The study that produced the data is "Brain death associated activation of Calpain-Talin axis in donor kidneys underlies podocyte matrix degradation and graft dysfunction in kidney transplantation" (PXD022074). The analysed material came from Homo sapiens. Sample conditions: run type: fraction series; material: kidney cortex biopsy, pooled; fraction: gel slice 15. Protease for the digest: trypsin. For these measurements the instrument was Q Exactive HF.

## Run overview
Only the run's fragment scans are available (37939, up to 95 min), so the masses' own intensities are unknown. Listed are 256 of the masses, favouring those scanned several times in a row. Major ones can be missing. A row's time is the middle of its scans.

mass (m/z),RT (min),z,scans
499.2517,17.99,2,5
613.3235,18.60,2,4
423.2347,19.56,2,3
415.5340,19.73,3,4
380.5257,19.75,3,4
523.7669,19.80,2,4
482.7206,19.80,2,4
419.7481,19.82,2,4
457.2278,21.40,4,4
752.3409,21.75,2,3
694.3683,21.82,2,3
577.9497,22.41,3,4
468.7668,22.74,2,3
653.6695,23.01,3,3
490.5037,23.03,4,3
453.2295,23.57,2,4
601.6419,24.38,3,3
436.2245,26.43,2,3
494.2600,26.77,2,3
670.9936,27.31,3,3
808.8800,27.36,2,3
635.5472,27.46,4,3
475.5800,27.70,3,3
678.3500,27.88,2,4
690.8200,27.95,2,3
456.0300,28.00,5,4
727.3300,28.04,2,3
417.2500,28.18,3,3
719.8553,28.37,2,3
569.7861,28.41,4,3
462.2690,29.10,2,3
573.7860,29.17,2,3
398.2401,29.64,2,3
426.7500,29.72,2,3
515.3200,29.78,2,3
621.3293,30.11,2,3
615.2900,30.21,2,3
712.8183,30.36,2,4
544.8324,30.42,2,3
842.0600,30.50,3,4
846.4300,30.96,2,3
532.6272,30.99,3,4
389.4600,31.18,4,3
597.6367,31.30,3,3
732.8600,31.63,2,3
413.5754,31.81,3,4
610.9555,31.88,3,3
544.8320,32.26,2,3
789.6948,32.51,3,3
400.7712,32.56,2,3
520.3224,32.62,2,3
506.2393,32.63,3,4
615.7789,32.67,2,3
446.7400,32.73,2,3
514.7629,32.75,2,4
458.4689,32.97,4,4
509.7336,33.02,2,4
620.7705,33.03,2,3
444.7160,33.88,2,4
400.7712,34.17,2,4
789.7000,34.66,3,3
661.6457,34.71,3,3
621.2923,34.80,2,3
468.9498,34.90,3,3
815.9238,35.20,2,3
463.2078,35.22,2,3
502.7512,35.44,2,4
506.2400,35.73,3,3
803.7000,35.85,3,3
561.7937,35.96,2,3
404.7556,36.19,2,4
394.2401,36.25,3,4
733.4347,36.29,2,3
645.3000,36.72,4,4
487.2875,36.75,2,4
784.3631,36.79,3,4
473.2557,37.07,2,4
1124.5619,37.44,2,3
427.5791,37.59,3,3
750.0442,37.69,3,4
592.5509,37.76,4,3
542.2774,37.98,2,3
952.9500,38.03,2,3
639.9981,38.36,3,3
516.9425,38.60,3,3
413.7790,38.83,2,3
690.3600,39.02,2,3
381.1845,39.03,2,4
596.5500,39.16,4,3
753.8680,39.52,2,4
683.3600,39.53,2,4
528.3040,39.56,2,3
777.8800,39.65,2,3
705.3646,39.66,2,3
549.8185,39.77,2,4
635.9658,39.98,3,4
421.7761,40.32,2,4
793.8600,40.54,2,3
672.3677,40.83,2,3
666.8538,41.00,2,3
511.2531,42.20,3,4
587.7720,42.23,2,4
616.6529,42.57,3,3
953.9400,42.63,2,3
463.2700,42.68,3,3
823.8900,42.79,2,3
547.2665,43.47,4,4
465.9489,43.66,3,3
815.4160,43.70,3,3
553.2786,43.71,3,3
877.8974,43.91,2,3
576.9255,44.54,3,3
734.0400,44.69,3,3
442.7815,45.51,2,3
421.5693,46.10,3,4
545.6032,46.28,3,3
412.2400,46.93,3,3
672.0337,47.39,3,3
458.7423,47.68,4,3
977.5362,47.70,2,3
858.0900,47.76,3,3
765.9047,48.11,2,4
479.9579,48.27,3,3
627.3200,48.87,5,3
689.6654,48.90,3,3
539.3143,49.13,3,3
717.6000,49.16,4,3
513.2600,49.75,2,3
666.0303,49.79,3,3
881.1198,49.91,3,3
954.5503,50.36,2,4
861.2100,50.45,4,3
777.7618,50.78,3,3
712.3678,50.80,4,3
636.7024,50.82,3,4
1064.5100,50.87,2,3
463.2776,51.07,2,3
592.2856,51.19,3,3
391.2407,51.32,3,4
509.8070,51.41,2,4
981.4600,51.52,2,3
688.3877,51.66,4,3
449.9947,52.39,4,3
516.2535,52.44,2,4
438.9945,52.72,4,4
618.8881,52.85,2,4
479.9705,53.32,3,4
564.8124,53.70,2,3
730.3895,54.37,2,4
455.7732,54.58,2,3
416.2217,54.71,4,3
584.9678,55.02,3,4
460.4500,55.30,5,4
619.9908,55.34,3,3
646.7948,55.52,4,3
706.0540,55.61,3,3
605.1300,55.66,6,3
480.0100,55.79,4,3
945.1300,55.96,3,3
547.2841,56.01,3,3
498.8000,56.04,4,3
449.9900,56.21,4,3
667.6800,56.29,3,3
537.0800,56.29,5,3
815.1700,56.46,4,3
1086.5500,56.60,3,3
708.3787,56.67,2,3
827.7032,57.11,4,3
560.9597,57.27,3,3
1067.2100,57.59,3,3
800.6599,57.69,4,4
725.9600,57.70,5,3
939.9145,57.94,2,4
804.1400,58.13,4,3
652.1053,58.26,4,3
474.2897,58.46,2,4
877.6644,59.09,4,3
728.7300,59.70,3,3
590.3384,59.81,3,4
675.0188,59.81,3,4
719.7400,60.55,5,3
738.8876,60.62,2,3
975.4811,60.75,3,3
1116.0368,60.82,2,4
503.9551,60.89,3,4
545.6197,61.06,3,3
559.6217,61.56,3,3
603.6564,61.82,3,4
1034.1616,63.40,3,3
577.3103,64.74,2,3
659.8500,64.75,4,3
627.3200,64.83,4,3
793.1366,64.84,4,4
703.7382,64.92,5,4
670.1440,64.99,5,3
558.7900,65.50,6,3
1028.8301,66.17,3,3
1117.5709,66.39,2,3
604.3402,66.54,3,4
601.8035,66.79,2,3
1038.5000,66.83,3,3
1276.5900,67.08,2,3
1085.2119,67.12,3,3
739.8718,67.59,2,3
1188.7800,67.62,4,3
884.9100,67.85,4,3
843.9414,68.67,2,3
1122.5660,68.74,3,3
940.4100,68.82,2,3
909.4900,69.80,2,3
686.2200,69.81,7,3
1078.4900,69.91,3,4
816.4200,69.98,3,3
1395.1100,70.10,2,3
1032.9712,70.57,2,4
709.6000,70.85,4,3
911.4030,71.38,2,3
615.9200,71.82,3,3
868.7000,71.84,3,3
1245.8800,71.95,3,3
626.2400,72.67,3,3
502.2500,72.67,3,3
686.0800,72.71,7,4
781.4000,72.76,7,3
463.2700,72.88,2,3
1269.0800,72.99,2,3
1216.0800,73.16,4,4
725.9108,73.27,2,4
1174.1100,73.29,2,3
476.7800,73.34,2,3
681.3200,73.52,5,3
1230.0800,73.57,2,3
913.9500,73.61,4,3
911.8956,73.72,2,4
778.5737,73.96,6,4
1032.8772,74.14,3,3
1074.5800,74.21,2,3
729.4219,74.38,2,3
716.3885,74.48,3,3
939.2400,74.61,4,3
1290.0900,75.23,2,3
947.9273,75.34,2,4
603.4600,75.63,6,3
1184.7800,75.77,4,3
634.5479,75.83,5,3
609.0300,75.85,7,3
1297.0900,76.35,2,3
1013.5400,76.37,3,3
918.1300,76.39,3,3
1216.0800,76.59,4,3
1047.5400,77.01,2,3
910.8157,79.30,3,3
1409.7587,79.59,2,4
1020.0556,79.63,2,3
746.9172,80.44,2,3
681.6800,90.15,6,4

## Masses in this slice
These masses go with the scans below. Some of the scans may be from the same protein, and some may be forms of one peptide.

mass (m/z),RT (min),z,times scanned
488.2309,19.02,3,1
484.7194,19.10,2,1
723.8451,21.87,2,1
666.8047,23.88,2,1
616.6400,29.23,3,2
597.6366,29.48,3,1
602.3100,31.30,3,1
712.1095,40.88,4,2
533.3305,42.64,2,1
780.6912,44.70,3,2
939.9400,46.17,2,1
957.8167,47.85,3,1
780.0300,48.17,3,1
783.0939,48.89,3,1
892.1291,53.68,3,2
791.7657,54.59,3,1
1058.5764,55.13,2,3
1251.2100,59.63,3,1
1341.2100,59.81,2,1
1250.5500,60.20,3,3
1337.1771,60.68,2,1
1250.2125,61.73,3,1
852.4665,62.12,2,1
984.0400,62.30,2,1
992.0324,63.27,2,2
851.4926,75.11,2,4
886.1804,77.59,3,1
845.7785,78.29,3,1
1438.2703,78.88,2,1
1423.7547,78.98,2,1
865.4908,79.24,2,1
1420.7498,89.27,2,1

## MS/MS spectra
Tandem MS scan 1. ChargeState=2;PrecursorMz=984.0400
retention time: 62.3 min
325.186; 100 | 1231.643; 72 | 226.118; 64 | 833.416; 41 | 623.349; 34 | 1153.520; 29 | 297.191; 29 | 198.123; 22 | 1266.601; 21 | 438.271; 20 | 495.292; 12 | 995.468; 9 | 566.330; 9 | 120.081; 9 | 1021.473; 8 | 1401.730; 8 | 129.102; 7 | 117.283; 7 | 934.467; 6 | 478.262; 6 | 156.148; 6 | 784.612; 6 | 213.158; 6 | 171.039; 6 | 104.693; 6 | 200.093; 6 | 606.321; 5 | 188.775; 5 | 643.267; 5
Call: (+26.02)-QAVLGAGLPISTPC(+57.02)TTINK
Chance of being right: 90%
Other possibilities: none in contention
Protein: Acetyl-CoA acetyltransferase, mitochondrial (ACAT1, P24752)
Peaks accounted for: 129.102 [y1-H2O] | 198.123 [a2] | 213.158 [VL internal] | 226.118 [b2] | 297.191 [a3] | 325.186 [b3] | 438.271 [b4] | 478.262 [b5-NH3] | 495.292 [b5] | 566.330 [b6] | 606.321 [b7-NH3] | 623.349 [b7] | 833.416 [y7] | 934.467 [y8] | 1231.643 [y11] | 1401.730 [y13]

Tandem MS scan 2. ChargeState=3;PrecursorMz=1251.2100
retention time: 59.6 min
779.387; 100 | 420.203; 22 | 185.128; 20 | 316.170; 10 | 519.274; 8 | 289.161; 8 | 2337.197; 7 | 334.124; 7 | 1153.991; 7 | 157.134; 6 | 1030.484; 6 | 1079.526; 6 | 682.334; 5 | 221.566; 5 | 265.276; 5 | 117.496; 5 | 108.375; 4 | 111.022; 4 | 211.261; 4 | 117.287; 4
Call: AIMMASQSLMC(+57.02)GHQDVMVAGGMESM(+15.99)SNVPYVMNR picked at isotope +3
Chance of being right: 20%
Other possibilities: AIMMASQSLMC(+57.02)GHQDVMVAGGM(+15.99)ESMSNVPYVMNR picked at isotope +3 [20%]; AIMMASQSLM(+15.99)C(+57.02)GHQDVMVAGGMESMSNVPYVMNR picked at isotope +3 [15%]; AIMMASQSLMC(+57.02)GHQDVM(+15.99)VAGGMESMSNVPYVMNR picked at isotope +3 [15%]; other [30%]
The doubt is over which residue is modified.
Protein: Acetyl-CoA acetyltransferase, mitochondrial (ACAT1, P24752), if the peptide is right
Peaks accounted for, taking the likeliest candidate: 157.134 [a2] | 185.128 [b2] | 289.161 [y2] | 316.170 [b3] | 334.124 [MMA internal] | 420.203 [y3] | 519.274 [y4] | 682.334 [y5] | 779.387 [y6] | 1079.526 [y9] | 1153.991 [b22++]

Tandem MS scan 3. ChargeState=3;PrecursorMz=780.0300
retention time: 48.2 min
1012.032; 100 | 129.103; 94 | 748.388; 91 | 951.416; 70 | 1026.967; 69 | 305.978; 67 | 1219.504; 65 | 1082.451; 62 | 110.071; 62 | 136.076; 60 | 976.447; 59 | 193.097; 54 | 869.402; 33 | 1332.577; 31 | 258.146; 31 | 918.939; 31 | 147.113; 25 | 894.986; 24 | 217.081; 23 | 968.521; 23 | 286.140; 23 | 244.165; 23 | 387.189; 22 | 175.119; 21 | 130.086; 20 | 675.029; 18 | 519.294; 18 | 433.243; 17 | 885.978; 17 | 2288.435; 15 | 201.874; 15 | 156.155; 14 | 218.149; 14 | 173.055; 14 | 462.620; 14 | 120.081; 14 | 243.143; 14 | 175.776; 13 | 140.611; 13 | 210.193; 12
Call: DGLTDVYNKIHMGSC(+57.02)AE(+14.02)NTAK
Chance of being right: 85%
Other possibilities: other [15%]
Protein: Acetyl-CoA acetyltransferase, mitochondrial (ACAT1, P24752)
Peaks accounted for: 110.071 [Imm-H] | 129.103 [y1-H2O] | 130.086 [y1-NH3] | 136.076 [Imm-Y] | 147.113 [y1] | 173.055 [b2] | 217.081 [TD internal] | 218.149 [y2] | 243.143 [NK internal] | 258.146 [a3] | 286.140 [b3] | 387.189 [b4] | 433.243 [y4] | 519.294 [YNKI internal] | 869.402 [y15++] | 918.939 [y16++] | 951.416 [y9] | 976.447 [y17++] | 1026.967 [y18++] | 1082.451 [y10] | 1219.504 [y11]

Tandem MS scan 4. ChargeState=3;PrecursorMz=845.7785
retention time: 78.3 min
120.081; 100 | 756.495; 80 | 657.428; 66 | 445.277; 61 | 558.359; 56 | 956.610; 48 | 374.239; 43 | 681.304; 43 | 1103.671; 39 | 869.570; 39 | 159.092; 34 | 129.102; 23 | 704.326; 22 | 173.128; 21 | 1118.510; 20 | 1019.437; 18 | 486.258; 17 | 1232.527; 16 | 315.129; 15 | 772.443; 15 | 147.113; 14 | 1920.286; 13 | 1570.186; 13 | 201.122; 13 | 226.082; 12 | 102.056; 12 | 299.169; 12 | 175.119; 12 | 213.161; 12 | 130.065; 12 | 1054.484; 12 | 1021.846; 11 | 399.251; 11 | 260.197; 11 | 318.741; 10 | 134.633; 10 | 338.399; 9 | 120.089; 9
Call: KEDIAM(+15.99)WEVNEAFSLVVLANIK
Chance of being right: 99%
Other possibilities: none in contention
Protein: Acetyl-CoA acetyltransferase, mitochondrial (ACAT1, P24752)
Peaks accounted for: 102.056 [Imm-E] | 120.081 [Imm-F] | 129.102 [y1-H2O] | 147.113 [y1] | 159.092 [Imm-W] | 173.128 [SL-CO internal] | 201.122 [SL internal] | 213.161 [LV internal] | 260.197 [y2] | 299.169 [LAN internal] | 315.129 [NEA internal] | 374.239 [y3] | 445.277 [y4] | 486.258 [b4] | 558.359 [y5] | 657.428 [y6] | 681.304 [b11++] | 704.326 [b6] | 756.495 [y7] | 869.570 [y8] | 956.610 [y9] | 1019.437 [b8] | 1103.671 [y10] | 1118.510 [b9]

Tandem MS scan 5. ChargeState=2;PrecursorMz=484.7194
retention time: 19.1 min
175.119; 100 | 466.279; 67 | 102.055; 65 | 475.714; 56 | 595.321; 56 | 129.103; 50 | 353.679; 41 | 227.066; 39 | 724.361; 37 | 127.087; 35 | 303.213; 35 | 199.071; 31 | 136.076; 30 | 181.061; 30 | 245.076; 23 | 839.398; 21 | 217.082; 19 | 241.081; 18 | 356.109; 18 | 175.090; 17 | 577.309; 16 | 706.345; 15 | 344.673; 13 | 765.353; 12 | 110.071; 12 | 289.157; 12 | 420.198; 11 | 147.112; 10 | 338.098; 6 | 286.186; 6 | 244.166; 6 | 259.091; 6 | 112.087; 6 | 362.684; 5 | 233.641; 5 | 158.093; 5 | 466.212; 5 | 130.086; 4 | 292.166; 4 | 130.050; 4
Call: EDEEYKR
Chance of being right: 99%
Other possibilities: none in contention
Protein: Acetyl-CoA acetyltransferase, mitochondrial (ACAT1, P24752)
Peaks accounted for: 102.055 [a1] | 112.087 [Imm-R-NH3] | 136.076 [Imm-Y] | 158.093 [y1-NH3] | 175.119 [y1] | 217.082 [a2] | 227.066 [b2-H2O] | 241.081 [EE-H2O internal] | 245.076 [b2] | 259.091 [EE internal] | 286.186 [y2-NH3] | 289.157 [y4-H2O++] | 292.166 [YK internal] | 303.213 [y2] | 353.679 [y5-H2O++] | 356.109 [b3-H2O] | 362.684 [y5++] | 420.198 [y6++] | 466.279 [y3] | 475.714 [precursor-H2O++] | 577.309 [y4-H2O] | 595.321 [y4] | 706.345 [y5-H2O] | 724.361 [y5] | 839.398 [y6]

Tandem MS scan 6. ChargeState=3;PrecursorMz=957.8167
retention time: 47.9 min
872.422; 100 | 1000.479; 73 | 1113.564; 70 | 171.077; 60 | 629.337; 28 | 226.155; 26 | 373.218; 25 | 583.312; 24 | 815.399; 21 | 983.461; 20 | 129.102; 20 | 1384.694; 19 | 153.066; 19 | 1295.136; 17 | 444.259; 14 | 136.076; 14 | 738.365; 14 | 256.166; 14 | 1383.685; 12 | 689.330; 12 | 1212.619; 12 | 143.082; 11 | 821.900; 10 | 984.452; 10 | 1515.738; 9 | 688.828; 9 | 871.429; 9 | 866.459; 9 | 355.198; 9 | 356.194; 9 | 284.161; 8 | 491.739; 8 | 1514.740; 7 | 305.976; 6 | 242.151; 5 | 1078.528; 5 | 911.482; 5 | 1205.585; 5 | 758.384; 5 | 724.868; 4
Call: (+42.01)-AGIPKEEVKEAYMGNVLQGGEGQAPTR
Chance of being right: 85%
Other possibilities: other [15%]
Protein: Acetyl-CoA acetyltransferase, mitochondrial (ACAT1, P24752)
Peaks accounted for: 136.076 [Imm-Y] | 143.082 [a2] | 153.066 [b2-H2O] | 171.077 [b2] | 226.155 [PK internal] | 242.151 [LQ internal] | 256.166 [a3] | 284.161 [b3] | 355.198 [PKE internal] | 356.194 [y3-NH3] | 373.218 [y3] | 444.259 [y4] | 491.739 [y10-H2O++] | 583.312 [PKEEV internal] | 629.337 [y6] | 758.384 [y7] | 815.399 [y8] | 821.900 [b15-NH3++] | 866.459 [b8] | 871.429 [b16-NH3++] | 872.422 [y9] | 983.461 [y10-NH3] | 1000.479 [y10] | 1113.564 [y11] | 1205.585 [b23-H2O++] | 1212.619 [y12] | 1383.685 [y14] | 1384.694 [y14 M+1] | 1514.740 [y15] | 1515.738 [y15 M+1]

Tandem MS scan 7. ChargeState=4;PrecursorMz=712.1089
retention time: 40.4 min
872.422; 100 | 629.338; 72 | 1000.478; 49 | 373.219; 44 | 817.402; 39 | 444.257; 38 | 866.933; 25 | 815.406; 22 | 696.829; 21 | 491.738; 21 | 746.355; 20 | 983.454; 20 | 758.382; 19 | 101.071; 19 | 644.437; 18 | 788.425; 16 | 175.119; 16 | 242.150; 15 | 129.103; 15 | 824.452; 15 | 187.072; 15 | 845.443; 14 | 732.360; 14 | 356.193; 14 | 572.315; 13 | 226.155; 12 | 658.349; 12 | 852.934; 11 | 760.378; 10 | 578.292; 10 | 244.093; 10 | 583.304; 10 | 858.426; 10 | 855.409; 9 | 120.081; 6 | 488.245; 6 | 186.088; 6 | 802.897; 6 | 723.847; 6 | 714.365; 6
Against scan 6, this peptide measures about 26.02 Da lighter. Recurring here: that scan's y3, y4, y6, y7, y8, y9 and y10.
Call: AGIPKEEVKEAYM(+15.99)GNVLQGGEGQAPTR
Chance of being right: 99%
Other possibilities: none in contention
Protein: Acetyl-CoA acetyltransferase, mitochondrial (ACAT1, P24752)
Peaks accounted for: 101.071 [a2] | 175.119 [y1] | 186.088 [QG internal] | 187.072 [GE internal] | 226.155 [PK internal] | 242.150 [b3] | 244.093 [GGE internal] | 356.193 [y3-NH3] | 373.219 [y3] | 444.257 [y4] | 488.245 [b13+++] | 491.738 [y10-H2O++] | 572.315 [y5] | 578.292 [b16+++] | 629.338 [y6] | 658.349 [b12++] | 758.382 [y7] | 760.378 [b14++] | 815.406 [y8] | 817.402 [b15++] | 824.452 [b8] | 858.426 [b16-NH3++] | 866.933 [b16++] | 872.422 [y9] | 983.454 [y10-NH3] | 1000.478 [y10]

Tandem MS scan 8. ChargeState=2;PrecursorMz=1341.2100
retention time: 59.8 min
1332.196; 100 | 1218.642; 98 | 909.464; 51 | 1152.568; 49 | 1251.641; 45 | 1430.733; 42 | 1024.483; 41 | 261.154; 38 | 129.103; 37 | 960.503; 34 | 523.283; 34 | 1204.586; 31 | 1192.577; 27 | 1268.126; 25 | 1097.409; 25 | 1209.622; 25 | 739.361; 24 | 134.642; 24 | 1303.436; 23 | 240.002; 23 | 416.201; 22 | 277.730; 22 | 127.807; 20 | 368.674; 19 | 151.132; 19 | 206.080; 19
Call: GSTPYGGVKLEDLIVKDGLTDVYNK
Chance of being right: 90%
Other possibilities: none in contention
Protein: Acetyl-CoA acetyltransferase, mitochondrial (ACAT1, P24752)
Peaks accounted for: 261.154 [y2] | 523.283 [y4] | 739.361 [y6] | 909.464 [y8] | 960.503 [b10] | 1024.483 [y9] | 1152.568 [y10] | 1204.586 [b12] | 1209.622 [y22-H2O++] | 1218.642 [y22++] | 1251.641 [y11] | 1268.126 [b24++] | 1332.196 [precursor-H2O++] | 1430.733 [b14]

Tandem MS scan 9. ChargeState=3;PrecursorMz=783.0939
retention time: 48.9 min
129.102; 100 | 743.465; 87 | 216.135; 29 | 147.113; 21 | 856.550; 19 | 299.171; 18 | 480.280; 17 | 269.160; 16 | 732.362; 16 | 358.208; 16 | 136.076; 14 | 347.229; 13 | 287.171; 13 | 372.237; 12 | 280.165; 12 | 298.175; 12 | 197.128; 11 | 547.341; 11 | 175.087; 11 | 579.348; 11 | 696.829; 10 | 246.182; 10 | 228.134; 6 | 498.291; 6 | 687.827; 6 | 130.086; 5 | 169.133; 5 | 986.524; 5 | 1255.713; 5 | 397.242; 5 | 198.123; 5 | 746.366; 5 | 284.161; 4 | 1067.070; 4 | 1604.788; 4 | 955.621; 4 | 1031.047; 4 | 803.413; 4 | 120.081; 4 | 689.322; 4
Call: SKAAW(+15.99)EAGKFGNEVIPVTVTVK
Chance of being right: 75%
Other possibilities: other [25%]
Protein: Acetyl-CoA acetyltransferase, mitochondrial (ACAT1, P24752), if the peptide is right
Peaks accounted for: 120.081 [Imm-F] | 129.102 [y1-H2O] | 130.086 [y1-NH3] | 147.113 [y1] | 169.133 [PV-CO internal] | 197.128 [PV internal] | 198.123 [b2-H2O] | 216.135 [b2] | 246.182 [y2] | 269.160 [b3-H2O] | 280.165 [PVT-H2O internal] | 287.171 [b3] | 298.175 [PVT internal] | 347.229 [y3] | 358.208 [b4] | 372.237 [y7++] | 397.242 [PVTV internal] | 498.291 [PVTVT internal] | 547.341 [y5] | 687.827 [b13-H2O++] | 689.322 [b6] | 696.829 [b13++] | 743.465 [y7] | 746.366 [b14++] | 856.550 [y8] | 955.621 [y9] | 986.524 [y18-H2O++] | 1031.047 [y19++] | 1255.713 [y12]

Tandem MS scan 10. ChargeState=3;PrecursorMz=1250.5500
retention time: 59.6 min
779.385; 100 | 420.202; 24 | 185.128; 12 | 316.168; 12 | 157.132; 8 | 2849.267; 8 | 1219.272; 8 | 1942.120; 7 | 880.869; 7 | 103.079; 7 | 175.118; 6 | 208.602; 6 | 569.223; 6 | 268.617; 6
Call: AIMMASQSLMC(+57.02)GHQDVMVAGGM(+15.99)ESMSNVPYVMNR picked at isotope +1
Chance of being right: 15%
Other possibilities: AIMMASQSLMC(+57.02)GHQDVMVAGGMESM(+15.99)SNVPYVMNR picked at isotope +1 [15%]; AIMMASQSLMC(+57.02)GHQDVM(+15.99)VAGGMESMSNVPYVMNR picked at isotope +1 [10%]; AIMMASQSLM(+15.99)C(+57.02)GHQDVMVAGGMESMSNVPYVMNR picked at isotope +1 [10%]; other [50%]
The doubt is over which residue is modified.
Protein: Acetyl-CoA acetyltransferase, mitochondrial (ACAT1, P24752), if the peptide is right
Peaks accounted for, taking the likeliest candidate: 157.132 [a2] | 175.118 [y1] | 185.128 [b2] | 316.168 [b3] | 420.202 [y3] | 779.385 [y6]

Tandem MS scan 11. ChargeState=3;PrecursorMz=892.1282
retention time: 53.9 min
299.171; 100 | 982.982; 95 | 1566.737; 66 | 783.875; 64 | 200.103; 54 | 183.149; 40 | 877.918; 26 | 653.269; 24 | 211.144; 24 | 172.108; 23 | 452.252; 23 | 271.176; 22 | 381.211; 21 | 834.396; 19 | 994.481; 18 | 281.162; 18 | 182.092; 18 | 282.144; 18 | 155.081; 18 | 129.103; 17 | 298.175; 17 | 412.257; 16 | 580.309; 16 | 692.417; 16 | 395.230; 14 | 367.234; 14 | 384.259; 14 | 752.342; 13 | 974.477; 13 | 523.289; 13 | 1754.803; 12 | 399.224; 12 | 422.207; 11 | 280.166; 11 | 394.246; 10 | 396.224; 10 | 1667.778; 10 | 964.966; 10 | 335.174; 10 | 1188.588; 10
Call: QAVLGAGLPISTPC(+57.02)TTINKVC(+57.02)ASGMK
Chance of being right: 90%
Other possibilities: none in contention
Protein: Acetyl-CoA acetyltransferase, mitochondrial (ACAT1, P24752)
Peaks accounted for: 129.103 [y1-H2O] | 172.108 [a2] | 182.092 [b2-H2O] | 183.149 [LP-CO internal] | 200.103 [b2] | 211.144 [LP internal] | 271.176 [a3] | 280.166 [PIS-H2O internal] | 281.162 [b3-H2O] | 282.144 [b3-NH3] | 298.175 [PIS internal] | 299.171 [b3] | 335.174 [y3] | 384.259 [a4] | 394.246 [b4-H2O] | 395.230 [b4-NH3] | 399.224 [PIST internal] | 412.257 [b4] | 422.207 [y4] | 452.252 [b5-NH3] | 523.289 [b6-NH3] | 580.309 [b7-NH3] | 653.269 [y6] | 692.417 [b8-H2O] | 752.342 [y7] | 783.875 [y14++] | 834.396 [y15++] | 877.918 [y16++] | 974.477 [y18-NH3++] | 982.982 [y18++] | 994.481 [y9] | 1188.588 [y23++] | 1566.737 [y14] | 1667.778 [y15] | 1754.803 [y16]

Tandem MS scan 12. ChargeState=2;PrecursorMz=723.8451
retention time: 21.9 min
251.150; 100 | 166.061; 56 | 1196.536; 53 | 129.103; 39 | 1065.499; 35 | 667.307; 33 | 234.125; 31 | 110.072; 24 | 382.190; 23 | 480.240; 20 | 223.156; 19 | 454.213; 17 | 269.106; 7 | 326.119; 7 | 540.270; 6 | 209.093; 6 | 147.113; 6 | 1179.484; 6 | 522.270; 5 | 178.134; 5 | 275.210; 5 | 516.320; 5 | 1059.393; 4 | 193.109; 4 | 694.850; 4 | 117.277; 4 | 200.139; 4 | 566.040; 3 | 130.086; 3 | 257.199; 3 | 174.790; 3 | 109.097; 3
Call: IHMGSC(+57.02)AENTAKK
Chance of being right: 90%
Other possibilities: none in contention
Protein: Acetyl-CoA acetyltransferase, mitochondrial (ACAT1, P24752)
Peaks accounted for: 110.072 [Imm-H] | 129.103 [y1-H2O] | 130.086 [y1-NH3] | 147.113 [y1] | 200.139 [AK internal] | 223.156 [a2] | 251.150 [b2] | 257.199 [y2-H2O] | 269.106 [HM internal] | 275.210 [y2] | 382.190 [b3] | 667.307 [y12++] | 1065.499 [y10] | 1196.536 [y11]

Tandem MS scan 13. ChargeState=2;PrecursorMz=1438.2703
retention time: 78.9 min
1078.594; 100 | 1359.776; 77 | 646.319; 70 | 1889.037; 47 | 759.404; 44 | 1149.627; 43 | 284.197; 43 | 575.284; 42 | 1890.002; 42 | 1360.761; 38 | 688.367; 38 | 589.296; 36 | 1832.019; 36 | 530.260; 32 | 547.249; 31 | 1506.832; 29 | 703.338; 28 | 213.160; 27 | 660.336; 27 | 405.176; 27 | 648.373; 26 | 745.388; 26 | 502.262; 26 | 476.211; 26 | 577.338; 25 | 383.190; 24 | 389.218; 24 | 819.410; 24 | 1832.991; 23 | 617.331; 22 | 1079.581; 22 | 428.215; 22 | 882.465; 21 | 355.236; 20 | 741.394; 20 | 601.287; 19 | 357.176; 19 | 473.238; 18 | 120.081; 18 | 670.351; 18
Call: IVAFADAAVEPID(+57.02)FPIAPVYAASMVLK
Chance of being right: 50%
Other possibilities: IVAFADAAVE(+57.02)PIDFPIAPVYAASMVLK [25%]; other [25%]
The doubt is over which residue is modified.
Protein: Acetyl-CoA acetyltransferase, mitochondrial (ACAT1, P24752), if the peptide is right
Peaks accounted for, taking the likeliest candidate: 120.081 [Imm-F] | 213.160 [b2] | 284.197 [b3] | 357.176 [DAAV internal] | 383.190 [PID(+57.02) internal] | 389.218 [VAFA internal] | 405.176 [AFAD internal] | 530.260 [PID(+57.02)F internal] | 577.338 [y5] | 589.296 [PVYAAS internal] | 617.331 [b6] | 648.373 [y6] | 670.351 [b7-H2O] | 688.367 [b7] | 741.394 [b8-H2O] | 759.404 [b8] | 882.465 [y8] | 1078.594 [y10] | 1149.627 [y11] | 1359.776 [y13] | 1506.832 [y14] | 1889.037 [y17]

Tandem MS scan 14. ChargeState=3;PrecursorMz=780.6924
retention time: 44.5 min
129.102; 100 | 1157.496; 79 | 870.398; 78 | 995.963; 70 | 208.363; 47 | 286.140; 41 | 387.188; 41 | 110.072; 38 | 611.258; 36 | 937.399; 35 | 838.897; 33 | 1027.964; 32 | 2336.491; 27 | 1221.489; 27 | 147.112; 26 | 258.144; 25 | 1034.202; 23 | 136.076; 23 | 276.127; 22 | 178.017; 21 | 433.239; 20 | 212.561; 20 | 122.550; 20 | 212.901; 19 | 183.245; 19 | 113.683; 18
Compared with scan 3, the neutral mass is about 1.99 Da heavier. Shared peaks include scan 3's b3, b4, y1 and y4. Shifted by that mass, divided by the ion's charge: scan 3's y11 to 1221.489, y15++ to 870.398, y18++ to 1027.964.
Call: DGLTDVYNKIHM(+15.99)GSC(+57.02)AENTAK
Chance of being right: 90%
Other possibilities: none in contention
Protein: Acetyl-CoA acetyltransferase, mitochondrial (ACAT1, P24752)
Peaks accounted for: 110.072 [Imm-H] | 129.102 [y1-H2O] | 136.076 [Imm-Y] | 147.112 [y1] | 258.144 [a3] | 286.140 [b3] | 387.188 [b4] | 433.239 [y4] | 611.258 [y11++] | 870.398 [y15++] | 937.399 [y9] | 995.963 [y18-CH4SO++] | 1027.964 [y18++] | 1157.496 [y11-CH4SO] | 1221.489 [y11]

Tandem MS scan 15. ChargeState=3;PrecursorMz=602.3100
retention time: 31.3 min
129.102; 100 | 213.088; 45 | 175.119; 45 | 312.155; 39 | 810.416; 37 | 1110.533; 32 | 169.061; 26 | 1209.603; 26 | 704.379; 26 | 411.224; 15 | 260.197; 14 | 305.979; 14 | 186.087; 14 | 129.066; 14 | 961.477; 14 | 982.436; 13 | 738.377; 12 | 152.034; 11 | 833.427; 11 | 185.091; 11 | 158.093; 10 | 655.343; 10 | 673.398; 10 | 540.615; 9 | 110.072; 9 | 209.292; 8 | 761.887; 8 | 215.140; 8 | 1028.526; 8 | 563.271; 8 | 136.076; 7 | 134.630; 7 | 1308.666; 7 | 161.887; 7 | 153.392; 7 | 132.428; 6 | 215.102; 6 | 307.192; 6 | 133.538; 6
Call: GQPDVVVKEDE(+14.02)EYKR
Chance of being right: 30%
Other possibilities: GQPDVVVKEDEE(+14.02)YKR [30%]; GQPDVVVKEDEEYK(+14.02)R [20%]
The doubt is over which residue is modified.
Protein: Acetyl-CoA acetyltransferase, mitochondrial (ACAT1, P24752)
Peaks accounted for, taking the likeliest candidate: 136.076 [Imm-Y] | 158.093 [a2] | 169.061 [b2-NH3] | 175.119 [y1] | 186.087 [b2] | 312.155 [PDV internal] | 411.224 [PDVV internal] | 540.615 [y13+++] | 704.379 [y11++] | 738.377 [y5] | 761.887 [y12++] | 810.416 [y13++] | 982.436 [y7] | 1110.533 [y8] | 1209.603 [y9] | 1308.666 [y10]

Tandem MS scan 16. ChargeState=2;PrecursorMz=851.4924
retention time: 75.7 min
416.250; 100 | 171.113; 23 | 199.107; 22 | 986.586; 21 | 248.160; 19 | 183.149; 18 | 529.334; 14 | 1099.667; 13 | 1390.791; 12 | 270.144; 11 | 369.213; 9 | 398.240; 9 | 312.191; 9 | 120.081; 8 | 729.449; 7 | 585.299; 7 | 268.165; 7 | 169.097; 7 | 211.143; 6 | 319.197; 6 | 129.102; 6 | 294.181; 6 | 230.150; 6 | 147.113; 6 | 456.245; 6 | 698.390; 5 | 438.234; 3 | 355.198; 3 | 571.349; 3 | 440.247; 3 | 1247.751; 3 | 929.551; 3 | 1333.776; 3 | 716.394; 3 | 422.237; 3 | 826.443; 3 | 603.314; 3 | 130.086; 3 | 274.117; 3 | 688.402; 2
Call: TPIGSFLGSLSLLPATK
Chance of being right: 99%
Other possibilities: none in contention
Protein: Acetyl-CoA acetyltransferase, mitochondrial (ACAT1, P24752)
Peaks accounted for: 120.081 [Imm-F] | 129.102 [y1-H2O] | 130.086 [y1-NH3] | 147.113 [y1] | 169.097 [PA internal] | 171.113 [a2] | 183.149 [PI-CO internal] | 199.107 [b2] | 211.143 [PI internal] | 230.150 [y2-H2O] | 248.160 [y2] | 268.165 [PIG internal] | 270.144 [PAT internal] | 294.181 [b3-H2O] | 312.191 [b3] | 319.197 [y3] | 355.198 [PIGS internal] | 369.213 [b4] | 398.240 [y4-H2O] | 416.250 [y4] | 438.234 [b5-H2O] | 456.245 [b5] | 529.334 [y5] | 585.299 [b6-H2O] | 603.314 [b6] | 688.402 [a7] | 698.390 [b7-H2O] | 716.394 [b7] | 729.449 [y7] | 986.586 [y10] | 1099.667 [y11] | 1333.776 [y13] | 1390.791 [y14]

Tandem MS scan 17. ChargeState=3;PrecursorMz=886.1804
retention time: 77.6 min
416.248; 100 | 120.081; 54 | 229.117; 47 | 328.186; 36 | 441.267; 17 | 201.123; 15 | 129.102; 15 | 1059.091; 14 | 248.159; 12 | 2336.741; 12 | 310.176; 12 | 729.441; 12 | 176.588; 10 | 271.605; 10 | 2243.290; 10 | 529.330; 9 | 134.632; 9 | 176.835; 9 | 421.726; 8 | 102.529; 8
Against scan 16, this peptide measures about 954.55 Da heavier. Recurring here: scan 16's y2, y4, y5 and y7.
Call: EVVIVSATRTPIGSFLGSLSLLPATK
Chance of being right: 90%
Other possibilities: none in contention
Protein: Acetyl-CoA acetyltransferase, mitochondrial (ACAT1, P24752)
Peaks accounted for: 120.081 [Imm-F] | 129.102 [y1-H2O] | 201.123 [a2] | 229.117 [b2] | 248.159 [y2] | 310.176 [b3-H2O] | 328.186 [b3] | 416.248 [y4] | 441.267 [b4] | 529.330 [y5] | 729.441 [y7] | 1059.091 [y21++]

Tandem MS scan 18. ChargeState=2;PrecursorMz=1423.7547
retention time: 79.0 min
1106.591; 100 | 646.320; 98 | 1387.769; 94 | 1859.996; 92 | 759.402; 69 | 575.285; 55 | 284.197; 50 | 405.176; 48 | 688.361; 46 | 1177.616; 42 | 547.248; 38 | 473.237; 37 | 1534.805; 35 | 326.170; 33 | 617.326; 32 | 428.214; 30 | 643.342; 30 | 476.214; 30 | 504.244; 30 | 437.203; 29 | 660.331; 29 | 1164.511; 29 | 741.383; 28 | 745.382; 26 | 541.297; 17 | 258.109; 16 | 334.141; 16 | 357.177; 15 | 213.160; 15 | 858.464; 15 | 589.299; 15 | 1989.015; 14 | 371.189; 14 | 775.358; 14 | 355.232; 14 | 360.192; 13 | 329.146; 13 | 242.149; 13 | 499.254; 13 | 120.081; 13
Call: IVAFADAAVEPIDFPIAPVYAAS(+27.99)MVLK
Chance of being right: 35%
Other possibilities: other [65%]
Protein: Acetyl-CoA acetyltransferase, mitochondrial (ACAT1, P24752), if the peptide is right
Peaks accounted for: 120.081 [Imm-F] | 213.160 [b2] | 242.149 [AAV internal] | 258.109 [ADA internal] | 284.197 [b3] | 326.170 [VEP internal] | 329.146 [ADAA internal] | 334.141 [FAD internal] | 357.177 [DAAV internal] | 360.192 [PVY internal] | 371.189 [AAVE internal] | 405.176 [AFAD internal] | 473.237 [PIDF internal] | 617.326 [b6] | 688.361 [b7] | 741.383 [b8-H2O] | 759.402 [b8] | 858.464 [b9] | 1106.591 [y10] | 1177.616 [y11] | 1387.769 [y13] | 1534.805 [y14] | 1859.996 [y17] | 1989.015 [y18]

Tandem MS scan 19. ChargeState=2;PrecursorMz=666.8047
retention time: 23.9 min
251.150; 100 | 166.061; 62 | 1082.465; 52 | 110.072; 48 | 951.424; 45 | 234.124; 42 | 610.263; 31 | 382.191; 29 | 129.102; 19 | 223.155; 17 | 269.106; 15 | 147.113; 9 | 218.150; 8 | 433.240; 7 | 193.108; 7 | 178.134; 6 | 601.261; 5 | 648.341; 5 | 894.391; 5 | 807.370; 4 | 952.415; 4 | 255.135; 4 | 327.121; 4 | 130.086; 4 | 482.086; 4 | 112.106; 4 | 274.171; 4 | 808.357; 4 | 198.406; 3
Against scan 3, the neutral mass is about 1005.47 Da lighter. Shared peaks include that scan's y1, y2, y4, y9 and y10.
Call: IHMGSC(+57.02)AE(+14.02)NTAK
Chance of being right: 85%
Other possibilities: other [15%]
Protein: Acetyl-CoA acetyltransferase, mitochondrial (ACAT1, P24752)
Peaks accounted for: 110.072 [Imm-H] | 129.102 [y1-H2O] | 130.086 [y1-NH3] | 147.113 [y1] | 218.150 [y2] | 223.155 [a2] | 251.150 [b2] | 269.106 [HM internal] | 382.191 [b3] | 433.240 [y4] | 601.261 [y11-H2O++] | 610.263 [y11++] | 807.370 [y7] | 894.391 [y8] | 951.424 [y9] | 1082.465 [y10]

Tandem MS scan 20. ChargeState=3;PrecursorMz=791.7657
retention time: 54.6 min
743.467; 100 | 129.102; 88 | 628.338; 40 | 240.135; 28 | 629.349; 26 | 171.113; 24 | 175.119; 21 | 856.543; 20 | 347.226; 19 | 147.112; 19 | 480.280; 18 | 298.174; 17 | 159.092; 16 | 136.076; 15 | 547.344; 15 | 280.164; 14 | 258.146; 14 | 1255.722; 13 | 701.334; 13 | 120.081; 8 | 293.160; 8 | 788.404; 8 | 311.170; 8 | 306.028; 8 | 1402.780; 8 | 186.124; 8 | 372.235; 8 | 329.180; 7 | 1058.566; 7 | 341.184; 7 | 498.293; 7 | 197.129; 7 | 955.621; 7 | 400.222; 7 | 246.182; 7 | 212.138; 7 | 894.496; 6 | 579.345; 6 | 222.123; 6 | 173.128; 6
Call: (+42.01)-SKAAWEAGKFGNEVIPVTVTVK
Chance of being right: 85%
Other possibilities: other [15%]
Protein: Acetyl-CoA acetyltransferase, mitochondrial (ACAT1, P24752)
Peaks accounted for: 120.081 [Imm-F] | 129.102 [y1-H2O] | 147.112 [y1] | 159.092 [Imm-W] | 186.124 [GK internal] | 197.129 [PV internal] | 240.135 [b2-H2O] | 246.182 [y2] | 258.146 [b2] | 280.164 [PVT-H2O internal] | 298.174 [PVT internal] | 311.170 [b3-H2O] | 329.180 [b3] | 347.226 [y3] | 372.235 [y7++] | 400.222 [b4] | 498.293 [PVTVT internal] | 547.344 [y5] | 701.334 [b13-NH3++] | 743.467 [y7] | 856.543 [y8] | 894.496 [y17++] | 955.621 [y9] | 1058.566 [y20++] | 1255.722 [y12] | 1402.780 [y13]

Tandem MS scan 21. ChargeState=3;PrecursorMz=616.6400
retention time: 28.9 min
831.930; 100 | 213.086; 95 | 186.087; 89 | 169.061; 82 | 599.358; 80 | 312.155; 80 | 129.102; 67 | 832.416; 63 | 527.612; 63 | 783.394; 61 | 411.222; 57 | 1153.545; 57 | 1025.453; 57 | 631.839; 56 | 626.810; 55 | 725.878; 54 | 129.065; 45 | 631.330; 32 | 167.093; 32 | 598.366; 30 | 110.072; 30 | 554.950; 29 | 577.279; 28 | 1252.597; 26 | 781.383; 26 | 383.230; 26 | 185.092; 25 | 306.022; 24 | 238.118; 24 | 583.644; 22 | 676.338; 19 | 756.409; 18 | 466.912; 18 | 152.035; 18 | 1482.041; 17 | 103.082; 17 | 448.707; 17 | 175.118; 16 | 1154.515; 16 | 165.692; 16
Call: GQPDVVVKEDE(+57.02)EYKR
Chance of being right: 35%
Other possibilities: GQPDVVVKEDEE(+57.02)YKR [30%]; GQPDVVVKEDEEYK(+57.02)R [10%]; other [25%]
The doubt is over which residue is modified.
Protein: Acetyl-CoA acetyltransferase, mitochondrial (ACAT1, P24752), if the peptide is right
Peaks accounted for, taking the likeliest candidate: 169.061 [b2-NH3] | 175.118 [y1] | 185.092 [PD-CO internal] | 186.087 [b2] | 213.086 [PD internal] | 312.155 [PDV internal] | 411.222 [PDVV internal] | 448.707 [y6++] | 554.950 [y13+++] | 577.279 [y8++] | 626.810 [y9++] | 676.338 [y10++] | 725.878 [y11++] | 781.383 [y5] | 783.394 [y12++] | 831.930 [y13++] | 1025.453 [y7] | 1153.545 [y8] | 1252.597 [y9]

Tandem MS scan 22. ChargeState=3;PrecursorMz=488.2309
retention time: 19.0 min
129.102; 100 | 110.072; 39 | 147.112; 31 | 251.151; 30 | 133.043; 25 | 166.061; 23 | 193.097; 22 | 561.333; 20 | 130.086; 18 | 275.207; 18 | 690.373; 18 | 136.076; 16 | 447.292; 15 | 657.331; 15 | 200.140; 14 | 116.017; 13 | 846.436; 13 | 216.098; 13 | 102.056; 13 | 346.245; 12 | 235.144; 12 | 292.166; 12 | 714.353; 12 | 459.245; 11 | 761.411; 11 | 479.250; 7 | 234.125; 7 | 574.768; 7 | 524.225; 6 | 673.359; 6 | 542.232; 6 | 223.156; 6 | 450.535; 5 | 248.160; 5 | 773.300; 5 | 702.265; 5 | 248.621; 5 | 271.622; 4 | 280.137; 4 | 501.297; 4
Compared with scan 12, the neutral mass is about 16.00 Da heavier. Recurring here: that scan's b2, y1 and y2.
Call: IHM(+15.99)GSC(+57.02)AENTAKK
Chance of being right: 99%
Other possibilities: none in contention
Protein: Acetyl-CoA acetyltransferase, mitochondrial (ACAT1, P24752)
Peaks accounted for: 102.056 [Imm-E] | 110.072 [Imm-H] | 129.102 [y1-H2O] | 130.086 [y1-NH3] | 133.043 [Imm-C(cam)] | 147.112 [y1] | 200.140 [AK internal] | 216.098 [NT internal] | 223.156 [a2] | 251.151 [b2] | 271.622 [b5++] | 275.207 [y2] | 346.245 [y3] | 447.292 [y4] | 450.535 [y12+++] | 524.225 [b5-H2O] | 542.232 [b5] | 561.333 [y5] | 673.359 [y6-NH3] | 690.373 [y6] | 702.265 [b6] | 761.411 [y7] | 773.300 [b7]

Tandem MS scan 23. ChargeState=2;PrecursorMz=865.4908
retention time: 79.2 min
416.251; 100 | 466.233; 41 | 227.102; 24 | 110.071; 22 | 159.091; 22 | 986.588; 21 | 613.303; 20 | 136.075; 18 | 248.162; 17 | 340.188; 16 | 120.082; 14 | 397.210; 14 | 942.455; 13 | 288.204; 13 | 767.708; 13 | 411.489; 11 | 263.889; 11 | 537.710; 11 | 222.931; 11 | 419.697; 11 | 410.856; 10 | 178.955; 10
Call: (+27.99)-TPIGSFLGSLSLLPATK
Chance of being right: 40%
Other possibilities: other [60%]
Protein: Acetyl-CoA acetyltransferase, mitochondrial (ACAT1, P24752), if the peptide is right
Peaks accounted for: 120.082 [Imm-F] | 227.102 [b2] | 248.162 [y2] | 340.188 [b3] | 397.210 [b4] | 416.251 [y4] | 466.233 [b5-H2O] | 613.303 [b6-H2O] | 986.588 [y10]

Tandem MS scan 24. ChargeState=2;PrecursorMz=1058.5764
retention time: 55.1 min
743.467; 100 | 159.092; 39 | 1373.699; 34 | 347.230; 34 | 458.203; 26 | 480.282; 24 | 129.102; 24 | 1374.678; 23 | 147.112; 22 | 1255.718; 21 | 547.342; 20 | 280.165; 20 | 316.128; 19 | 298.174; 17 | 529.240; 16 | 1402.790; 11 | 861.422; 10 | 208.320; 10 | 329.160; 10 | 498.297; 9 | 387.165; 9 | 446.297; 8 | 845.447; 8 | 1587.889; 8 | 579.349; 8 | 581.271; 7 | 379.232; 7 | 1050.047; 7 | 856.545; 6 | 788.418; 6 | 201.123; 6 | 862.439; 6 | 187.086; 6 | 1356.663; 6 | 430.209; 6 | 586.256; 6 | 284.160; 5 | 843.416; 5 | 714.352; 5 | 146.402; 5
Compared with scan 20, the neutral mass is about 257.14 Da lighter. The peaks in common include that scan's y1, y3, y5, y7, y8, y12 and y13.
Call: AAWEAGKFGNEVIPVTVTVK
Chance of being right: 99%
Other possibilities: none in contention
Protein: Acetyl-CoA acetyltransferase, mitochondrial (ACAT1, P24752)
Peaks accounted for: 129.102 [y1-H2O] | 147.112 [y1] | 159.092 [Imm-W] | 201.123 [VT internal] | 280.165 [PVT-H2O internal] | 298.174 [PVT internal] | 316.128 [WE internal] | 329.160 [b3] | 347.230 [y3] | 387.165 [AWE internal] | 430.209 [a4] | 446.297 [y4] | 458.203 [b4] | 529.240 [b5] | 547.342 [y5] | 581.271 [b11++] | 586.256 [b6] | 714.352 [b7] | 743.467 [y7] | 843.416 [b8-H2O] | 856.545 [y8] | 861.422 [b8] | 1050.047 [precursor-NH3++] | 1255.718 [y12] | 1356.663 [b13-NH3] | 1373.699 [b13] | 1402.790 [y13] | 1587.889 [y15]

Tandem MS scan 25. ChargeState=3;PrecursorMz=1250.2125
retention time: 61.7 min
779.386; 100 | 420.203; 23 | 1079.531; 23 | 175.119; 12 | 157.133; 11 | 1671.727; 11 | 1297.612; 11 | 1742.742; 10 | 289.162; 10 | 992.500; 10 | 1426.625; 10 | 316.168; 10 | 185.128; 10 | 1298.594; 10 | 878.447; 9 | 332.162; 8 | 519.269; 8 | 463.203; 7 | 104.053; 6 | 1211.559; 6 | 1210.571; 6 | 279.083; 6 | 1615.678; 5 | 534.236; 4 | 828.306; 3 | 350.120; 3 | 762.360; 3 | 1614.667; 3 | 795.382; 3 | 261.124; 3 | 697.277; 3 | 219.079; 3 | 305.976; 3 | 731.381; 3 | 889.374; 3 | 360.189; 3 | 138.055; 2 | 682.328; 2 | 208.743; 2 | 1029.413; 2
Call: AIMM(+15.99)ASQSLMC(+57.02)GHQDVMVAGGMESMSNVPYVMNR
Chance of being right: 50%
Other possibilities: AIM(+15.99)MASQSLMC(+57.02)GHQDVMVAGGMESMSNVPYVMNR [45%]
The doubt is over which residue is modified.
Protein: Acetyl-CoA acetyltransferase, mitochondrial (ACAT1, P24752)
Peaks accounted for, taking the likeliest candidate: 104.053 [Imm-M] | 157.133 [a2] | 175.119 [y1] | 185.128 [b2] | 219.079 [M(+15.99)A internal] | 261.124 [PY internal] | 279.083 [MM(+15.99) internal] | 289.162 [y2] | 316.168 [b3] | 332.162 [SLM internal] | 350.120 [MM(+15.99)A internal] | 360.189 [VPY internal] | 420.203 [y3] | 463.203 [b4] | 519.269 [y4] | 534.236 [b5] | 682.328 [y5] | 762.360 [y6-NH3] | 779.386 [y6] | 878.447 [y7] | 992.500 [y8] | 1079.531 [y9] | 1210.571 [y10] | 1297.612 [y11] | 1426.625 [y12] | 1615.678 [b30++] | 1671.727 [y15] | 1742.742 [y16]

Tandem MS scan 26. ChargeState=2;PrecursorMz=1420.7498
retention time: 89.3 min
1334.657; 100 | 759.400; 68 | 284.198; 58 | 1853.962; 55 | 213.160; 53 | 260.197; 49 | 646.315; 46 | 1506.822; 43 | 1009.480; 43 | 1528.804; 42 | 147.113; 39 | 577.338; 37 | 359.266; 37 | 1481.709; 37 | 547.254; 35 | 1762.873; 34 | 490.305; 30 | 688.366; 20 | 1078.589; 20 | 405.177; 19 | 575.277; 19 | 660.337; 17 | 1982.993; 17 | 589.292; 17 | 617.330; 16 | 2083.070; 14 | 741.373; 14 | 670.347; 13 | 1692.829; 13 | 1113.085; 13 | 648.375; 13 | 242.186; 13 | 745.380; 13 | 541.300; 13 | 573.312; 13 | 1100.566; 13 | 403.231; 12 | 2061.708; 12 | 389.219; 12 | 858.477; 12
Call: IVAFADAAVEPIDFPIAPVYAASMVLK and a sodium ion in place of a proton (+21.982 Da), position not fixed by the fragments
Chance of being right: 90%
Other possibilities: none in contention
Protein: Acetyl-CoA acetyltransferase, mitochondrial (ACAT1, P24752)
Peaks accounted for: 147.113 [y1] | 213.160 [b2] | 242.186 [y2-H2O] | 260.197 [y2] | 284.198 [b3] | 359.266 [y3] | 389.219 [VAFA internal] | 405.177 [AFAD internal] | 490.305 [y4] | 577.338 [y5] | 617.330 [b6] | 648.375 [y6] | 670.347 [b7-H2O] | 688.366 [b7] | 759.400 [b8] | 858.477 [b9] | 1078.589 [y10] | 1334.657 [b13] | 1481.709 [b14] | 1506.822 [y14] | 1762.873 [b17] | 1853.962 [y17] | 1982.993 [y18]

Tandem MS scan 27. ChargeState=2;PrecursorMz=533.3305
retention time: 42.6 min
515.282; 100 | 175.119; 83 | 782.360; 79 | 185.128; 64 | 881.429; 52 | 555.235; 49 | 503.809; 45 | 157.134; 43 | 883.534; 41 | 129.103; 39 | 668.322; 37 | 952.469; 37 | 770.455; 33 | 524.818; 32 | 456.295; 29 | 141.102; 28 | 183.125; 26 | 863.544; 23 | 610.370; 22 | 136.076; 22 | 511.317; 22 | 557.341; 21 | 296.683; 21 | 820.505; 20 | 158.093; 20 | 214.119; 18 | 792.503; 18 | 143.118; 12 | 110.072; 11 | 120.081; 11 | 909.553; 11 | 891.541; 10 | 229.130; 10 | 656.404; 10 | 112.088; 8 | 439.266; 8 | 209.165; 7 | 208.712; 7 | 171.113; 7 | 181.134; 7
Call: (+26.02)-RLNVTPLAR
Chance of being right: 90%
Other possibilities: none in contention
Protein: Acetyl-CoA acetyltransferase, mitochondrial (ACAT1, P24752)
Peaks accounted for: 112.088 [Imm-R-NH3] | 158.093 [y1-NH3] | 175.119 [y1] | 183.125 [b1] | 229.130 [y2-NH3] | 296.683 [b5-H2O++] | 439.266 [y4-NH3] | 456.295 [y4] | 524.818 [precursor-NH3++] | 557.341 [y5] | 610.370 [b5] | 656.404 [y6] | 770.455 [y7] | 820.505 [b7] | 863.544 [a8] | 883.534 [y8] | 891.541 [b8]

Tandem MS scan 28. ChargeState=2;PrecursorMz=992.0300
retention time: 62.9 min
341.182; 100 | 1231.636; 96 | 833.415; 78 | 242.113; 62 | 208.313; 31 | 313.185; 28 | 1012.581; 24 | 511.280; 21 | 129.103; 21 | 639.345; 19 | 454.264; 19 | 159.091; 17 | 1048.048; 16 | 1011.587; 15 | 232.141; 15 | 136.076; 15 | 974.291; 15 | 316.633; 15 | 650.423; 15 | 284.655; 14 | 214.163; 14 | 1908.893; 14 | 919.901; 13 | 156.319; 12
Call: (+42.01)-QAVLGAGLPISTPC(+57.02)TTINK
Chance of being right: 40%
Other possibilities: other [60%]
Protein: Acetyl-CoA acetyltransferase, mitochondrial (ACAT1, P24752), if the peptide is right
Peaks accounted for: 129.103 [y1-H2O] | 242.113 [b2] | 313.185 [a3] | 341.182 [b3] | 454.264 [b4] | 511.280 [b5] | 639.345 [b7] | 833.415 [y7] | 1231.636 [y11]

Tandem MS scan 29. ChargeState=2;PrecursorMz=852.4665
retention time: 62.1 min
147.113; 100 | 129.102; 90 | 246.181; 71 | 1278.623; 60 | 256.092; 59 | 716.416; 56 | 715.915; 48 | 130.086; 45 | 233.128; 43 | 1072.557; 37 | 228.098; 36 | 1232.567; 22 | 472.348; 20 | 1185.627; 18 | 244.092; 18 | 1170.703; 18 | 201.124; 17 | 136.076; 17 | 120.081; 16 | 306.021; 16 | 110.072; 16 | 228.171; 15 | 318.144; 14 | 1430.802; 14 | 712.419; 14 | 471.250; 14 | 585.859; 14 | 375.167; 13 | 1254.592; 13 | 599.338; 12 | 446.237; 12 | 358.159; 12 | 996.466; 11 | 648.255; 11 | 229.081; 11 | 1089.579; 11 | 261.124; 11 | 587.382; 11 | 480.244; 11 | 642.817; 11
Call: (+27.99)-GSTPYGGVKLEDLIVK
Chance of being right: 75%
Other possibilities: GS(+27.99)TPYGGVKLEDLIVK [10%]; other [15%]
The doubt is over which residue is modified.
Protein: Acetyl-CoA acetyltransferase, mitochondrial (ACAT1, P24752)
Peaks accounted for, taking the likeliest candidate: 129.102 [y1-H2O] | 130.086 [y1-NH3] | 136.076 [Imm-Y] | 147.113 [y1] | 228.171 [y2-H2O] | 233.128 [PY-CO internal] | 246.181 [y2] | 256.092 [b3-H2O] | 261.124 [PY internal] | 318.144 [PYG internal] | 358.159 [LED internal] | 375.167 [PYGG internal] | 472.348 [y4] | 585.859 [y11++] | 587.382 [y5] | 648.255 [b7] | 715.915 [y13++] | 716.416 [y6] | 1170.703 [y11] | 1232.567 [b12] | 1430.802 [y13]

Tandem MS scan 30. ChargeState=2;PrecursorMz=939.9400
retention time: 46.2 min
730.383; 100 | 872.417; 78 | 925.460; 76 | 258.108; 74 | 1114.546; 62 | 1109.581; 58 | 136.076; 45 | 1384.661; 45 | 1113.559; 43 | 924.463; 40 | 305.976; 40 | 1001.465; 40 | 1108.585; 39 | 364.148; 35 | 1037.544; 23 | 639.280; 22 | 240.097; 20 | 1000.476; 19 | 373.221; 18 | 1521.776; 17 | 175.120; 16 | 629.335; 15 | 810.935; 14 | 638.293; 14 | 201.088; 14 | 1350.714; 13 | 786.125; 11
Against scan 7, the neutral mass is about 966.54 Da lighter. The peaks in common include scan 7's y1, y3, y6 and y9.
Call: EAYMGNVLQ(+0.98)GGEGQAPTR
Chance of being right: 55%
Other possibilities: EAYMGN(+0.98)VLQGGEGQAPTR [40%]
The doubt is over which residue is modified.
Protein: Acetyl-CoA acetyltransferase, mitochondrial (ACAT1, P24752)
Peaks accounted for, taking the likeliest candidate: 136.076 [Imm-Y] | 175.120 [y1] | 201.088 [b2] | 364.148 [b3] | 373.221 [y3] | 629.335 [y6] | 872.417 [y9] | 1001.465 [y10] | 1114.546 [y11] | 1384.661 [y14]

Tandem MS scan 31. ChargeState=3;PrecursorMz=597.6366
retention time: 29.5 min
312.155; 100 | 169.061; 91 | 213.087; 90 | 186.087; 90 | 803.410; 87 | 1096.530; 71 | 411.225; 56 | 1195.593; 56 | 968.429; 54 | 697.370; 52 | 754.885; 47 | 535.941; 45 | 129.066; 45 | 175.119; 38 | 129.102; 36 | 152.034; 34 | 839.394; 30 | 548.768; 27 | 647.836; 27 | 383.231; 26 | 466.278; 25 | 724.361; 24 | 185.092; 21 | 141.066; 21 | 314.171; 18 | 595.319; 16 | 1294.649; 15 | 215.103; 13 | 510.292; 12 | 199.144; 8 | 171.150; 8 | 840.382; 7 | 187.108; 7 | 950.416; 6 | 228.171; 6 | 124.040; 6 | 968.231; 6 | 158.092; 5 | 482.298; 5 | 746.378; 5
Compared with scan 5, this peptide measures about 822.46 Da heavier. Shared peaks include scan 5's y1, y3, y4, y5 and y6.
Call: GQPDVVVKEDEEYKR
Chance of being right: 99%
Other possibilities: none in contention
Protein: Acetyl-CoA acetyltransferase, mitochondrial (ACAT1, P24752)
Peaks accounted for: 158.092 [a2] | 169.061 [b2-NH3] | 171.150 [VV-CO internal] | 175.119 [y1] | 185.092 [PD-CO internal] | 186.087 [b2] | 187.108 [DV-CO internal] | 199.144 [VV internal] | 213.087 [PD internal] | 215.103 [DV internal] | 228.171 [VK internal] | 312.155 [PDV internal] | 314.171 [DVV internal] | 411.225 [PDVV internal] | 466.278 [y3] | 510.292 [PDVVV internal] | 535.941 [y13+++] | 548.768 [y8++] | 595.319 [y4] | 647.836 [y10++] | 697.370 [y11++] | 724.361 [y5] | 746.378 [y12-NH3++] | 754.885 [y12++] | 803.410 [y13++] | 839.394 [y6] | 950.416 [y7-H2O] | 968.429 [y7] | 1096.530 [y8] | 1195.593 [y9]

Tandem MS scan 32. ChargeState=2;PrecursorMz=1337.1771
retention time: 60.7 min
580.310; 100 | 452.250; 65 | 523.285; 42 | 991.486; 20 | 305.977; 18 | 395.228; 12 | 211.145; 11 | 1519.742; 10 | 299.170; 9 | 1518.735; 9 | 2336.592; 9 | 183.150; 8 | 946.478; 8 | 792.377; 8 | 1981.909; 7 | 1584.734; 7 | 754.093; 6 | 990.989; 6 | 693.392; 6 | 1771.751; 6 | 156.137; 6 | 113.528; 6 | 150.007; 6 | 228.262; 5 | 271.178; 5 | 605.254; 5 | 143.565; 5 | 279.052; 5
Call: (-17.03)-QAVLGAGLPISTPC(+57.02)TTINKVC(+57.02)ASGM(+15.99)K
Chance of being right: 60%
Other possibilities: other [40%]
Protein: Acetyl-CoA acetyltransferase, mitochondrial (ACAT1, P24752), if the peptide is right
Peaks accounted for: 183.150 [LP-CO internal] | 211.145 [LP internal] | 299.170 [LGAG internal] | 395.228 [b4] | 452.250 [b5] | 523.285 [b6] | 580.310 [b7] | 693.392 [b8] | 946.478 [y9-CH4SO] | 990.989 [y18++] | 1518.735 [y14-CH4SO] | 1519.742 [y14-CH4SO M+1]

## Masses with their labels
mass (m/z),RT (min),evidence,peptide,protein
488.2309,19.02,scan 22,IHM(+15.99)GSC(+57.02)AENTAKK,ACAT1
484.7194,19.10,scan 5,EDEEYKR,ACAT1
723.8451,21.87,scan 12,IHMGSC(+57.02)AENTAKK,ACAT1
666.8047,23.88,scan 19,IHMGSC(+57.02)AE(+14.02)NTAK,ACAT1
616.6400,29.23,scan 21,GQPDVVVKEDE(+57.02)EYKR (only a guess),"ACAT1, if the peptide is right"
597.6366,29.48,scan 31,GQPDVVVKEDEEYKR,ACAT1
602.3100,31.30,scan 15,GQPDVVVKEDE(+14.02)EYKR (site uncertain),ACAT1
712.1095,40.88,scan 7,AGIPKEEVKEAYM(+15.99)GNVLQGGEGQAPTR,ACAT1
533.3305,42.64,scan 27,(+26.02)-RLNVTPLAR,ACAT1
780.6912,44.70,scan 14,DGLTDVYNKIHM(+15.99)GSC(+57.02)AENTAK,ACAT1
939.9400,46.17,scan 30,EAYMGNVLQ(+0.98)GGEGQAPTR (site uncertain),ACAT1
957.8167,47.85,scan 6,(+42.01)-AGIPKEEVKEAYMGNVLQGGEGQAPTR,ACAT1
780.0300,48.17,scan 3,DGLTDVYNKIHMGSC(+57.02)AE(+14.02)NTAK,ACAT1
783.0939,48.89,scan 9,SKAAW(+15.99)EAGKFGNEVIPVTVTVK (uncertain),"ACAT1, if the peptide is right"
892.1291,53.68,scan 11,QAVLGAGLPISTPC(+57.02)TTINKVC(+57.02)ASGMK,ACAT1
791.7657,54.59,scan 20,(+42.01)-SKAAWEAGKFGNEVIPVTVTVK,ACAT1
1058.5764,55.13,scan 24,AAWEAGKFGNEVIPVTVTVK,ACAT1
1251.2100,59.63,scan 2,AIMMASQSLMC(+57.02)GHQDVMVAGGMESM(+15.99)SNVPYVMNR picked at isotope +3 (only a guess),"ACAT1, if the peptide is right"
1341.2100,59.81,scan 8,GSTPYGGVKLEDLIVKDGLTDVYNK,ACAT1
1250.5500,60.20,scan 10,AIMMASQSLMC(+57.02)GHQDVMVAGGM(+15.99)ESMSNVPYVMNR picked at isotope +1 (only a guess),"ACAT1, if the peptide is right"
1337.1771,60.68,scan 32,(-17.03)-QAVLGAGLPISTPC(+57.02)TTINKVC(+57.02)ASGM(+15.99)K (uncertain),"ACAT1, if the peptide is right"
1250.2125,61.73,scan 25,AIMM(+15.99)ASQSLMC(+57.02)GHQDVMVAGGMESMSNVPYVMNR (site uncertain),ACAT1
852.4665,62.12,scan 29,(+27.99)-GSTPYGGVKLEDLIVK (site uncertain),ACAT1
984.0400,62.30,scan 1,(+26.02)-QAVLGAGLPISTPC(+57.02)TTINK,ACAT1
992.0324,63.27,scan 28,(+42.01)-QAVLGAGLPISTPC(+57.02)TTINK (only a guess),"ACAT1, if the peptide is right"
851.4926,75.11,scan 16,TPIGSFLGSLSLLPATK,ACAT1
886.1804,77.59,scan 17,EVVIVSATRTPIGSFLGSLSLLPATK,ACAT1
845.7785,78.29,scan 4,KEDIAM(+15.99)WEVNEAFSLVVLANIK,ACAT1
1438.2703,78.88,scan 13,IVAFADAAVEPID(+57.02)FPIAPVYAASMVLK (only a guess),"ACAT1, if the peptide is right"
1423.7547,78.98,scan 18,IVAFADAAVEPIDFPIAPVYAAS(+27.99)MVLK (only a guess),"ACAT1, if the peptide is right"
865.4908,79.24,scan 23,(+27.99)-TPIGSFLGSLSLLPATK (only a guess),"ACAT1, if the peptide is right"
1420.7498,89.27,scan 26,"IVAFADAAVEPIDFPIAPVYAASMVLK and a sodium ion in place of a proton (+21.982 Da), position not fixed by the fragments",ACAT1

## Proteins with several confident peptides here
- Scans 1, 3, 4, 5, 6, 7, 8, 11, 12, 14, 15, 16, 17, 19, 20, 22, 24, 25, 26, 27, 29, 30 and 31: 19 peptides of Acetyl-CoA acetyltransferase, mitochondrial (ACAT1, P24752). These scans cover residues 41-66, 79-203, 222-258, 303-338 and 344-365 of its 427 residues. Scans 2, 9, 10, 13, 18, 21, 23, 28 and 32 may belong here too.